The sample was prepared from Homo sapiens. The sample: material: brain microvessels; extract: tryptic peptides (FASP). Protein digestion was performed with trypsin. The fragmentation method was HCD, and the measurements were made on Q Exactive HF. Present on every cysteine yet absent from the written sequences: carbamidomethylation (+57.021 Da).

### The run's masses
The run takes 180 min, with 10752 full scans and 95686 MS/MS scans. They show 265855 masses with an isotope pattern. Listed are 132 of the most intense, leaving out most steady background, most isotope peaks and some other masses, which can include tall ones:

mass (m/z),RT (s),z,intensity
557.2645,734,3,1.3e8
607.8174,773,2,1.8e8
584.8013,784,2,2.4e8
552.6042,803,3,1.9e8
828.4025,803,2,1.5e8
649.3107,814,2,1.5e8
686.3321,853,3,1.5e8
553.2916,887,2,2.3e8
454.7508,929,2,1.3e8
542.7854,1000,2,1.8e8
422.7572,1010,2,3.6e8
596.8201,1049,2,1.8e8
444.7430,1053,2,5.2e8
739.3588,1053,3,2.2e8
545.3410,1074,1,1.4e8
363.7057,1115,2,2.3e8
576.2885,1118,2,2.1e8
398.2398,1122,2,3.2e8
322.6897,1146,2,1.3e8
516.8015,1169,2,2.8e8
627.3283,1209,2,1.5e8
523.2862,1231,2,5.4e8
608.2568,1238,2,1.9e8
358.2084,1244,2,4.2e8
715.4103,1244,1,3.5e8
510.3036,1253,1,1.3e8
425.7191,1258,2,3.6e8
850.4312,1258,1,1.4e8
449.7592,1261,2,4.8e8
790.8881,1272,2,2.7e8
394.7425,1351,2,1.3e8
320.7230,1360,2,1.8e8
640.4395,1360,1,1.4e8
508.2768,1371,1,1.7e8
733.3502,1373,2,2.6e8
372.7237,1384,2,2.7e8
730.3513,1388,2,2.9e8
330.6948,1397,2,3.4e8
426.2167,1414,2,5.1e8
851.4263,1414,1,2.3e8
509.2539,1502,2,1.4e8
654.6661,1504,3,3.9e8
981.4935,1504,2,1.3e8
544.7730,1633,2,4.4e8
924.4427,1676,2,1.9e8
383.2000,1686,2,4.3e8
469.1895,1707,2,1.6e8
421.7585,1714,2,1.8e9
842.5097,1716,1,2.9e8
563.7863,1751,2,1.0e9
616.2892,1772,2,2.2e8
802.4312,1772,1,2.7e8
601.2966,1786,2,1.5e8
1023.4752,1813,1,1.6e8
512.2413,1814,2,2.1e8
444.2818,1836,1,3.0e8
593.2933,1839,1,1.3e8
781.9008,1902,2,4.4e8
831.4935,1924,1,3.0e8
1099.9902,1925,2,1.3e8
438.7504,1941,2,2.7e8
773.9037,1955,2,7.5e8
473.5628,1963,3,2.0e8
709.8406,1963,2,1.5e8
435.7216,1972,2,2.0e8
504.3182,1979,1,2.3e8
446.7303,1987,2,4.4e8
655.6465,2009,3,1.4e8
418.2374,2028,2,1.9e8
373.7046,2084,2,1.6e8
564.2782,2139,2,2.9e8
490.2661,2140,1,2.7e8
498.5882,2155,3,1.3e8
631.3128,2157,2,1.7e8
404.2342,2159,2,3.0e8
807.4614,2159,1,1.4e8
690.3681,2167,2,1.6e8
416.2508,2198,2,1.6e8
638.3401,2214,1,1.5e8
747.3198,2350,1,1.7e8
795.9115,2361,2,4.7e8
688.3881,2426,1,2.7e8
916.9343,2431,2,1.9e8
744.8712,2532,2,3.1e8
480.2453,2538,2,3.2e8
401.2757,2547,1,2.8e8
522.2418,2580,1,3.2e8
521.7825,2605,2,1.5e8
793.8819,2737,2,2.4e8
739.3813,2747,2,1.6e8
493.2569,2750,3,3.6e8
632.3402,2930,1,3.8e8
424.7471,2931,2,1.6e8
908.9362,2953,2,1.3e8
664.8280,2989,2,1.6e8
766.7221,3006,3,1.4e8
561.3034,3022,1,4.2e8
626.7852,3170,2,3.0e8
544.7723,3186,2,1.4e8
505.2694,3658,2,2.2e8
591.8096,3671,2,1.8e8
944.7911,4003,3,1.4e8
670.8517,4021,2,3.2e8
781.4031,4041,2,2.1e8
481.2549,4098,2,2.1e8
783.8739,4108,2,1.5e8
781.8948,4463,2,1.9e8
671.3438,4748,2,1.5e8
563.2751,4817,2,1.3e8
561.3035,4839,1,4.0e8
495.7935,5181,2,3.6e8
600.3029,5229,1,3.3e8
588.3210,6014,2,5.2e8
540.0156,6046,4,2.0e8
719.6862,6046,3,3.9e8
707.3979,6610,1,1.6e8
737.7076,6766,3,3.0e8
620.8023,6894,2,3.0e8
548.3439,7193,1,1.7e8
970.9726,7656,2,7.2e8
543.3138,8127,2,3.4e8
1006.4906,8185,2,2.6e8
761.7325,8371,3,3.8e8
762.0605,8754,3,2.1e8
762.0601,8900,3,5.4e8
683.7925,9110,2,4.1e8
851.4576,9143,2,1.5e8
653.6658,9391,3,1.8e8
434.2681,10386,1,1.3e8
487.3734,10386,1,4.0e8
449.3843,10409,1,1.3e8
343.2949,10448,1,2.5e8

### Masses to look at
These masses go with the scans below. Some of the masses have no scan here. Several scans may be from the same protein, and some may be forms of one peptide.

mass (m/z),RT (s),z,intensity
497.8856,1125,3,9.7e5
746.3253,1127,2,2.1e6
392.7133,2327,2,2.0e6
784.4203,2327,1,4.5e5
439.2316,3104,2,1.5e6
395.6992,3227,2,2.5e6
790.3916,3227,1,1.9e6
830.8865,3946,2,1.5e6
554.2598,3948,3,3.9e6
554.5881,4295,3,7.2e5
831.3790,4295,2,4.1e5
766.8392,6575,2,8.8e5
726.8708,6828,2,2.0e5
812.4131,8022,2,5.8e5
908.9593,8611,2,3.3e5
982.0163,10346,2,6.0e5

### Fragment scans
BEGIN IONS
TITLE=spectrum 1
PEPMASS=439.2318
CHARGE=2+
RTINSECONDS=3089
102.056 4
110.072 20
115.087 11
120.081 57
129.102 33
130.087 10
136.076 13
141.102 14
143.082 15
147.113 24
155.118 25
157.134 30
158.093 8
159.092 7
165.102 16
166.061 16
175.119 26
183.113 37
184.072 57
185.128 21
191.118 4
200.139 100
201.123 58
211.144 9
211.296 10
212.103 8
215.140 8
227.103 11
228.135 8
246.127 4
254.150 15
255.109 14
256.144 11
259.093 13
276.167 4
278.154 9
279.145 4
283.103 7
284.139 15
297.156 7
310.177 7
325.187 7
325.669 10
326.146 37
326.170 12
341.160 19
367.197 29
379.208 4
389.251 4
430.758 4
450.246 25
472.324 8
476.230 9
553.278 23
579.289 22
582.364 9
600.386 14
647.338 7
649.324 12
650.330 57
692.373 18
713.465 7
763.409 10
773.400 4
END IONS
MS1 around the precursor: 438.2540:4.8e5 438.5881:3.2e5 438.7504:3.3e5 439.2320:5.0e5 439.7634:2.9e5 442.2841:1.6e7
Peak identities:
  147.113 y1+ +K
  310.177 y2+ +Y
  367.197 y3+ +G
  553.278 y4+ +W
  650.330 y5+ +P
  325.669 y5++
  763.409 y6+ +L
  228.135 b2+ +NL
  325.187 b3+ +P
  129.102 y1-H2O+
  130.087 y1-NH3+
  200.139 a2+
  341.160 int PWG
  136.076 imm. Y
  159.092 imm. W
Peptide candidates:
* NLPWGYK, 99%
Protein: Alpha-2-HS-glycoprotein (AHSG, P02765)

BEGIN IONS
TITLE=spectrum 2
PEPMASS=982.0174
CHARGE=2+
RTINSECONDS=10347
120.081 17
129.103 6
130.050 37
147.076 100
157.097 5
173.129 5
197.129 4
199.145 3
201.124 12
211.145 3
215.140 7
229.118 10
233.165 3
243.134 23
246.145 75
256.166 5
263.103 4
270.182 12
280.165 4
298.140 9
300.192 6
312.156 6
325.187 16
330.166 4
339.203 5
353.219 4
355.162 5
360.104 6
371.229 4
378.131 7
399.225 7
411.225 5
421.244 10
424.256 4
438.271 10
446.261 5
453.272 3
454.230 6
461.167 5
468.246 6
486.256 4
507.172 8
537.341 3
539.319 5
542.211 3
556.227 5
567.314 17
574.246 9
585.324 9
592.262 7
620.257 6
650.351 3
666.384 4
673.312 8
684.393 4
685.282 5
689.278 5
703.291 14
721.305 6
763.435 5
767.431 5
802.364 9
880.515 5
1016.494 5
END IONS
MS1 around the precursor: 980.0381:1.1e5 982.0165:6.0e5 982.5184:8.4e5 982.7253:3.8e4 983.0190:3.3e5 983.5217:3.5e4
Peak identities:
  147.076 y1+ +Q
  246.145 y2+ +V
  446.261 y4+ +TV
  157.097 b2+ +GV
  270.182 b3+ +I
  399.225 b4+ +E
  486.256 b5+ +S
  585.324 b6+ +V
  684.393 b7+ +V
  130.050 y1-NH3+
  229.118 y2-NH3+
  468.246 b5-H2O+
  567.314 b6-H2O+
  666.384 b7-H2O+
  767.431 b8-H2O+
  880.515 b9-H2O+
  129.103 a2+
  371.229 a4+
  173.129 int VT-CO
  197.129 int TI-H2O
  199.145 int VV
  201.124 int VT
  215.140 int TI
  243.134 int IE
  263.103 int DF
  300.192 int VVT
  312.156 int IES-H2O
  330.166 int IES
  360.104 int EDD
  378.131 int DDF
  507.172 int EDDF
  120.081 imm. F
Peptide candidates:
* GVIESVVTIEDDFITVVQ, 99%
Protein: Microtubule-associated protein 2 (MAP2, P11137)

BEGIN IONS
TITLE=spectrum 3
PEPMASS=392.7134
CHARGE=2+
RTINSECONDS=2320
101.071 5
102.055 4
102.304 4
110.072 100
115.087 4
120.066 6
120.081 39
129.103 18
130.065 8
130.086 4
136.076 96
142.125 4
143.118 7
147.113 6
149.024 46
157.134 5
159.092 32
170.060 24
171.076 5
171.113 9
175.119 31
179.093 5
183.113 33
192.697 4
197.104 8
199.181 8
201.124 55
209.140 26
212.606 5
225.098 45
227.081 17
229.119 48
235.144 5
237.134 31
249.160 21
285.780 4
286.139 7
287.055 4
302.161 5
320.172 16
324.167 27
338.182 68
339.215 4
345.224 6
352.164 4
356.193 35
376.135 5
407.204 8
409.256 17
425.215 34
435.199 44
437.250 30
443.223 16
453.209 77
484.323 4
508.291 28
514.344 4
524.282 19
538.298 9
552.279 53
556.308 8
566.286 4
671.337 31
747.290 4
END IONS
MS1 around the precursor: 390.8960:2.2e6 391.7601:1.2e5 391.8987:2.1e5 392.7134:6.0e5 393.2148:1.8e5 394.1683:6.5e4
Peak identities:
  120.066 y1+ +T
  356.193 y3+ +HV
  443.223 y4+ +S
  556.308 y5+ +L
  671.337 y6+ +D
  229.119 b2+ +ID
  566.286 b5+ +LSH
  102.055 y1-H2O+
  338.182 y3-H2O+
  425.215 y4-H2O+
  538.298 y5-H2O+
  201.124 a2+
  324.167 int SHV
  437.250 int LSHV
  453.209 int DLSH
  110.072 imm. H
Peptide candidates:
* IDLSHVT, 99%
Protein: Microtubule-associated protein 2 (MAP2, P11137)

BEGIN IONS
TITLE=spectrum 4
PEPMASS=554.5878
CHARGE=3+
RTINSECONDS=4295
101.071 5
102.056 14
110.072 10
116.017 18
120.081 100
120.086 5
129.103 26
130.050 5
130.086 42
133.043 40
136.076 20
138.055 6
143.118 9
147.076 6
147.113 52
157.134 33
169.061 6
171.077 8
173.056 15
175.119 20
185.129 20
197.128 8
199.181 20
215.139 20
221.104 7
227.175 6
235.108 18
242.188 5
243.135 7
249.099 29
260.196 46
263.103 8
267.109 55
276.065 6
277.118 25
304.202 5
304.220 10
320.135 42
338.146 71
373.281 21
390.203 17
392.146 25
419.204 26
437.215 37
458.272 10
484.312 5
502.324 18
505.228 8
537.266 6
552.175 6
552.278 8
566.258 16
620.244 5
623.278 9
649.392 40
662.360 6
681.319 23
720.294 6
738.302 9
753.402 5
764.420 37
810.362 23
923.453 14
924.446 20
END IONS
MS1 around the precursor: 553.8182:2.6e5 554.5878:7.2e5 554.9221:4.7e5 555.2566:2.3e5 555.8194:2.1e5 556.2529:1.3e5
Peak identities:
  147.113 y1+ +K
  260.196 y2+ +L
  373.281 y3+ +L
  502.324 y4+ +Q(deam)
  649.392 y5+ +F
  764.420 y6+ +D
  924.446 y7+ +C
  267.109 b2+ +EH
  338.146 b3+ +A
  437.215 b4+ +V
  566.258 b5+ +E
  623.278 b6+ +G
  738.302 b7+ +D
  129.103 y1-H2O+
  130.086 y1-NH3+
  242.188 y2-H2O+
  484.312 y4-H2O+
  249.099 b2-H2O+
  320.135 b3-H2O+
  419.204 b4-H2O+
  720.294 b7-H2O+
  102.056 a1+
  173.056 int GD
  199.181 int LL-CO
  215.139 int Q(deam)L-CO
  227.175 int LL
  235.108 int DF-CO
  243.135 int Q(deam)L
  263.103 int DF
  276.065 int DC
  277.118 int FQ(deam)
  390.203 int FQ(deam)L
  392.146 int DFQ(deam)
  505.228 int DFQ(deam)L
  552.175 int CDFQ(deam)
  110.072 imm. H
  120.081 imm. F
  133.043 imm. C(cam)
Peptide candidates:
* EHAVEGDCDFQ(deam)LLK, 99%
Protein: Alpha-2-HS-glycoprotein (AHSG, P02765)

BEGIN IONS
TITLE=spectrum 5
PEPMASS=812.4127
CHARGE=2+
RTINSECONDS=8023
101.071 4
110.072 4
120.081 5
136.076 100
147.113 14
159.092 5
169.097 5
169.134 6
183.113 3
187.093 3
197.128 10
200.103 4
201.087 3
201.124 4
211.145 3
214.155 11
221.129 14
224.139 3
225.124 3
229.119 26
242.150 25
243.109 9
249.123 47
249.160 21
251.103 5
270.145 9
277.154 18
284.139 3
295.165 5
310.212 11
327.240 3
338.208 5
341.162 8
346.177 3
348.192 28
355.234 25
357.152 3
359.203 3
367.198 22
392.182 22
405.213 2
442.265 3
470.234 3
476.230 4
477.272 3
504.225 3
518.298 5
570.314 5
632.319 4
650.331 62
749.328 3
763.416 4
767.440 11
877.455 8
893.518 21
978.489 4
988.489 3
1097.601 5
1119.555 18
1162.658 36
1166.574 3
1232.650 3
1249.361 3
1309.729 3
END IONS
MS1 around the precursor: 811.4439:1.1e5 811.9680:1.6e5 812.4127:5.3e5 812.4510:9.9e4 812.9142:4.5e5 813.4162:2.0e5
Relative to scan 1, this peptide measures about 746.36 Da heavier. Recurring here: scan 1's y1+, y3+, y5+ and y6+.
Peak identities:
  147.113 y1+ +K
  367.198 y3+ +GY
  650.331 y5+ +PW
  763.416 y6+ +L
  877.455 y7+ +N
  1119.555 y9+ +NQ
  1232.650 y10+ +I
  229.119 b2+ +ID
  392.182 b3+ +Y
  988.489 y8-NH3+
  201.124 a2+
  211.145 int LP
  243.109 int NQ
  249.160 int YI-CO
  277.154 int YI
  284.139 int PW
  341.162 int PWG
  357.152 int NQN
  470.234 int INQN
  504.225 int PWGY
  101.071 imm. Q
  136.076 imm. Y
  159.092 imm. W
Peptide candidates:
* IDYINQNLPWGYK, 99%
Protein: Alpha-2-HS-glycoprotein (AHSG, P02765)

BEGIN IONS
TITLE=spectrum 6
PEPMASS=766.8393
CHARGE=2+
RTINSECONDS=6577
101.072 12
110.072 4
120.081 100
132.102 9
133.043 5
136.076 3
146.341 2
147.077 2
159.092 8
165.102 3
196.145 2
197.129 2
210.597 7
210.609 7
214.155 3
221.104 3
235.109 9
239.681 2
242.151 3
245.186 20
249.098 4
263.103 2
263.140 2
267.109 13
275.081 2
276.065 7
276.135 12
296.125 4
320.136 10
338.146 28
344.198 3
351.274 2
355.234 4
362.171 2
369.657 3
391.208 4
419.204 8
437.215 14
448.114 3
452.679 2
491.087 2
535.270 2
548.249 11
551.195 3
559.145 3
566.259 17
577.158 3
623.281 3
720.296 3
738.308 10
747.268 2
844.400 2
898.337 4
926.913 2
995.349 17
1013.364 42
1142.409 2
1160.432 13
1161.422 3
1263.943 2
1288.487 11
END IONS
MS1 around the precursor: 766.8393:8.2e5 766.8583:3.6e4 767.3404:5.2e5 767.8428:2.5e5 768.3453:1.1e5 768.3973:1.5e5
Relative to scan 4, the neutral mass is about 129.08 Da lighter. Shared peaks include scan 4's b2+, b3+, b4+, b5+, b6+ and b7+.
Peak identities:
  132.102 y1+ +L
  245.186 y2+ +L
  267.109 b2+ +EH
  338.146 b3+ +A
  437.215 b4+ +V
  566.259 b5+ +E
  623.281 b6+ +G
  738.308 b7+ +D
  369.657 b7++
  898.337 b8+ +C
  1013.364 b9+ +D
  1160.432 b10+ +F
  1288.487 b11+ +Q
  355.234 y3-H2O+
  249.098 b2-H2O+
  320.136 b3-H2O+
  419.204 b4-H2O+
  548.249 b5-H2O+
  720.296 b7-H2O+
  995.349 b9-H2O+
  214.155 int QL-CO
  235.109 int DF-CO
  242.151 int QL
  263.103 int DF
  276.065 int DC
  276.135 int FQ
  448.114 int GDCD
  551.195 int CDFQ
  101.072 imm. Q
  110.072 imm. H
  120.081 imm. F
  133.043 imm. C(cam)
Peptide candidates:
* EHAVEGDCDFQLL, 99%
Protein: Alpha-2-HS-glycoprotein (AHSG, P02765)

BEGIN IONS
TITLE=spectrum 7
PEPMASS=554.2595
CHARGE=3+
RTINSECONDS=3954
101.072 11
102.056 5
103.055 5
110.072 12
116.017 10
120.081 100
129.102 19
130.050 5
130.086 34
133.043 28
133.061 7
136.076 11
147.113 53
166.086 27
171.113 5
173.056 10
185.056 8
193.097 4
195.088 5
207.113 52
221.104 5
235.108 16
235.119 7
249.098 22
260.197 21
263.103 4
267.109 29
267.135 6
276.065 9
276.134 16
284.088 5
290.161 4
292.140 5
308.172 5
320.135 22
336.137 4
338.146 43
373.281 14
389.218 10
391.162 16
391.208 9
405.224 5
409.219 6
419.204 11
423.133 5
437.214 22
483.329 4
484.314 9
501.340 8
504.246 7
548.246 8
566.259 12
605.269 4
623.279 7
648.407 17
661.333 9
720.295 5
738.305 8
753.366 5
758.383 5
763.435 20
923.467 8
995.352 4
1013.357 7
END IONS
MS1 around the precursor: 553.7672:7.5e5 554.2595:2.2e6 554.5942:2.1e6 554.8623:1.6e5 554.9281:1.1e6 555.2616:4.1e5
Compared with scan 4, this peptide measures about 0.98 Da lighter. The peaks in common include that scan's b3+, b4+, b5+, b6+, b7+, y1+, y2+ and y3+. Shifted by that mass: scan 4's y4+ to 501.340, y5+ to 648.407, y6+ to 763.435, y7+ to 923.467.
Peak identities:
  147.113 y1+ +K
  260.197 y2+ +L
  373.281 y3+ +L
  501.340 y4+ +Q
  648.407 y5+ +F
  763.435 y6+ +D
  923.467 y7+ +C
  267.109 b2+ +EH
  338.146 b3+ +A
  437.214 b4+ +V
  566.259 b5+ +E
  623.279 b6+ +G
  738.305 b7+ +D
  1013.357 b9+ +CD
  129.102 y1-H2O+
  130.086 y1-NH3+
  483.329 y4-H2O+
  484.314 y4-NH3+
  249.098 b2-H2O+
  320.135 b3-H2O+
  419.204 b4-H2O+
  605.269 b6-H2O+
  720.295 b7-H2O+
  995.352 b9-H2O+
  102.056 a1+
  409.219 a4+
  171.113 int AV
  173.056 int GD
  235.108 int DF-CO
  263.103 int DF
  276.065 int DC
  276.134 int FQ
  308.172 int HAV
  389.218 int FQL
  391.162 int DFQ
  423.133 int CDF
  504.246 int DFQL
  101.072 imm. Q
  110.072 imm. H
  120.081 imm. F
  133.043 imm. C(cam)
Peptide candidates:
* EHAVEGDCDFQLLK, 99%
Protein: Alpha-2-HS-glycoprotein (AHSG, P02765)

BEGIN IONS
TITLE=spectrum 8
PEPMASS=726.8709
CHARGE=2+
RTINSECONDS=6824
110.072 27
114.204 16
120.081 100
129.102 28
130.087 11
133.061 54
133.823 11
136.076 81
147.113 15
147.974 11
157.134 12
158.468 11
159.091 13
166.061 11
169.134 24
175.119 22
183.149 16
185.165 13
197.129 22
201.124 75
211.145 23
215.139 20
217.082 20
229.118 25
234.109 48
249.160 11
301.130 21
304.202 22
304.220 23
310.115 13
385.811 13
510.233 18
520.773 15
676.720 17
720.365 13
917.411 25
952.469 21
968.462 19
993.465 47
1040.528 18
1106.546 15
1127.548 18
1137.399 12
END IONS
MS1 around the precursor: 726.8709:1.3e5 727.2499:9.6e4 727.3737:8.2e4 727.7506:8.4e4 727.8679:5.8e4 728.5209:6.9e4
Peak identities:
  133.061 y1+ +N
  234.109 y2+ +T
  310.115 b3+ +GHD
  510.233 b5+ +LS
  720.365 b7+ +PL
  993.465 b10+ +ASD
  1106.546 b11+ +I
  217.082 y2-NH3+
  110.072 imm. H
Peptide candidates:
* GHDLSPLASDILTN, 99%
Protein: Microtubule-associated protein 2 (MAP2, P11137)

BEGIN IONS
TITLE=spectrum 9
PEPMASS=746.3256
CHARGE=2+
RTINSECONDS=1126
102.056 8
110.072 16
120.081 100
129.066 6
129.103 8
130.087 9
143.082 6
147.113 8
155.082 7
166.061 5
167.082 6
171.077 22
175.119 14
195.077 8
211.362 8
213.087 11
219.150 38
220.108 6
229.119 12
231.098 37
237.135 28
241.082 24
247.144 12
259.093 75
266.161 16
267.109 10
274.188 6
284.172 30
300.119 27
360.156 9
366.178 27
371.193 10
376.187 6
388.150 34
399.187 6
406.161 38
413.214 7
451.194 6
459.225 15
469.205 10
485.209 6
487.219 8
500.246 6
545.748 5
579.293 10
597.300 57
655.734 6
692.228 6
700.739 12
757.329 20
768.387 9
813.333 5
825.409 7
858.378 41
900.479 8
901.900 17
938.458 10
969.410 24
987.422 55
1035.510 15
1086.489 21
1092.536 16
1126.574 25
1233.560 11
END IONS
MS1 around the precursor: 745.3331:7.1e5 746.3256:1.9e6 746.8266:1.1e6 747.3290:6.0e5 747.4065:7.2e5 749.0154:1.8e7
Peak identities:
  147.113 y1+ +K
  284.172 y2+ +H
  413.214 y3+ +E
  500.246 y4+ +S
  597.300 y5+ +P
  757.329 y6+ +C
  858.378 y7+ +T
  987.422 y8+ +E
  1086.489 y9+ +V
  1233.560 y10+ +F
  259.093 b2+ +EE
  406.161 b3+ +F
  129.103 y1-H2O+
  130.087 y1-NH3+
  266.161 y2-H2O+
  579.293 y5-H2O+
  969.410 y8-H2O+
  485.209 y8-H2O++
  241.082 b2-H2O+
  388.150 b3-H2O+
  487.219 b4-H2O+
  102.056 a1+
  231.098 a2+
  219.150 int FV-CO
  229.119 int VE
  247.144 int FV
  267.109 int EH
  376.187 int EFV
  451.194 int PSEH
  110.072 imm. H
  120.081 imm. F
Peptide candidates:
* EEFVETCPSEHK, 99%
Protein: Microtubule-associated protein 2 (MAP2, P11137)

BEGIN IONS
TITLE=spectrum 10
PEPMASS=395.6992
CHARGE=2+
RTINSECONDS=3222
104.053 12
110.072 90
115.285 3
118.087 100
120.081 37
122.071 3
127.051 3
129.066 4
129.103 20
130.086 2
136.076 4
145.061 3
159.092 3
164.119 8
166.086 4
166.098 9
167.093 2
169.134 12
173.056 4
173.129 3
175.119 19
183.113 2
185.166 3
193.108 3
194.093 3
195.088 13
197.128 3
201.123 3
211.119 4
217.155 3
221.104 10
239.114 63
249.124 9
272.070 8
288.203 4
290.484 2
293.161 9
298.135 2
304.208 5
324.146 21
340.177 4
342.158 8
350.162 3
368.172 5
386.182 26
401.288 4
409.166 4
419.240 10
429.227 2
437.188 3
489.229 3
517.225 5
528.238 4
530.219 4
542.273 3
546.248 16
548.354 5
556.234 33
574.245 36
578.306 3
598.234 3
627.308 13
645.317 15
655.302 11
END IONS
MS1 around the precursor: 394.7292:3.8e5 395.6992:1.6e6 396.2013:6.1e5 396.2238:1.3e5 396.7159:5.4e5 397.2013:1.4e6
Peak identities:
  118.087 y1+ +V
  217.155 y2+ +V
  239.114 b2+ +HT
  386.182 b3+ +F
  517.225 b4+ +M
  574.245 b5+ +G
  221.104 b2-H2O+
  368.172 b3-H2O+
  556.234 b5-H2O+
  655.302 b6-H2O+
  211.119 a2+
  489.229 a4+
  546.248 a5+
  249.124 int TF
  437.188 int TFMG
  104.053 imm. M
  110.072 imm. H
  120.081 imm. F
Peptide candidates:
* HTFMGVV, 95%
Protein: Alpha-2-HS-glycoprotein (AHSG, P02765)

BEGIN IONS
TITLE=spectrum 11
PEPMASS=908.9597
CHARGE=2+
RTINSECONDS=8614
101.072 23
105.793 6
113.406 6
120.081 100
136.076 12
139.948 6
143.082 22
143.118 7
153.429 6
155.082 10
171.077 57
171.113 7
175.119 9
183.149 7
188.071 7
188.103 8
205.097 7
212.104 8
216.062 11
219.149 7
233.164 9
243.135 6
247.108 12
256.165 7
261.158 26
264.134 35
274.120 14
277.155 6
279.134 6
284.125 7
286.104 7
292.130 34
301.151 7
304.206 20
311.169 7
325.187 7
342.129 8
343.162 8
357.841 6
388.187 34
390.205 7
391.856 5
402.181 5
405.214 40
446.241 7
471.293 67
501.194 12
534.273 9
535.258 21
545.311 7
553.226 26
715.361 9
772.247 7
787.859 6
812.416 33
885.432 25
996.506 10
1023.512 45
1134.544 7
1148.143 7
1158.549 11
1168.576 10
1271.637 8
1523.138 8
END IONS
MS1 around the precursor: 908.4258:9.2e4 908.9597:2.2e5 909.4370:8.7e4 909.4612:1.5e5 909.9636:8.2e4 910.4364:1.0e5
Peak identities:
  261.158 y2+ +NK
  471.293 y4+ +PL
  715.361 y6+ +ED
  812.416 y7+ +P
  1023.512 y9+ +PN
  292.130 b2+ +QY
  405.214 b3+ +L
  1134.544 y10-H2O+
  274.120 b2-H2O+
  388.187 b3-NH3+
  534.273 b4-H2O+
  535.258 b4-NH3+
  101.072 a1+
  264.134 a2+
  212.104 int PN
  243.135 int LE
  277.155 int YL
  325.187 int PLN
  342.129 int PED
  390.205 int FLE
  553.226 int PNPED
  120.081 imm. F
  136.076 imm. Y
Peptide candidates:
* QYLFLEPNPEDPLNK, 99%
Protein: NEDD8-conjugating enzyme Ubc12 (UBE2M, P61081)

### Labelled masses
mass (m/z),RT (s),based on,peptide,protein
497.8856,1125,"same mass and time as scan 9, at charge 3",EEFVETCPSEHK,MAP2
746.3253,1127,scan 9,EEFVETCPSEHK,MAP2
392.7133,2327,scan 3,IDLSHVT,MAP2
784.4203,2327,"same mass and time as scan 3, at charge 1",IDLSHVT,MAP2
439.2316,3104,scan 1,NLPWGYK,AHSG
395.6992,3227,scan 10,HTFMGVV,AHSG
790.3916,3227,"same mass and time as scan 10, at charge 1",HTFMGVV,AHSG
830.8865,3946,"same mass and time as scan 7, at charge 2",EHAVEGDCDFQLLK,AHSG
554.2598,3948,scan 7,EHAVEGDCDFQLLK,AHSG
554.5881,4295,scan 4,EHAVEGDCDFQ(deam)LLK,AHSG
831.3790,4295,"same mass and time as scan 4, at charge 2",EHAVEGDCDFQ(deam)LLK,AHSG
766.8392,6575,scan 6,EHAVEGDCDFQLL,AHSG
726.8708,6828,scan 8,GHDLSPLASDILTN,MAP2
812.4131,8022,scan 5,IDYINQNLPWGYK,AHSG
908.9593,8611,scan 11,QYLFLEPNPEDPLNK,UBE2M
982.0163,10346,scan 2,GVIESVVTIEDDFITVVQ,MAP2

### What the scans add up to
- Scans 1, 4, 5, 6, 7 and 10: 5 peptides of Alpha-2-HS-glycoprotein (AHSG, P02765). These scans cover residues 45-57, 107-120 and 318-324 of its 367 residues.
- Scans 2, 3, 8 and 9: 4 peptides of Microtubule-associated protein 2 (MAP2, P11137). These scans cover residues 721-734, 1267-1296 and 1699-1705 of its 1827 residues.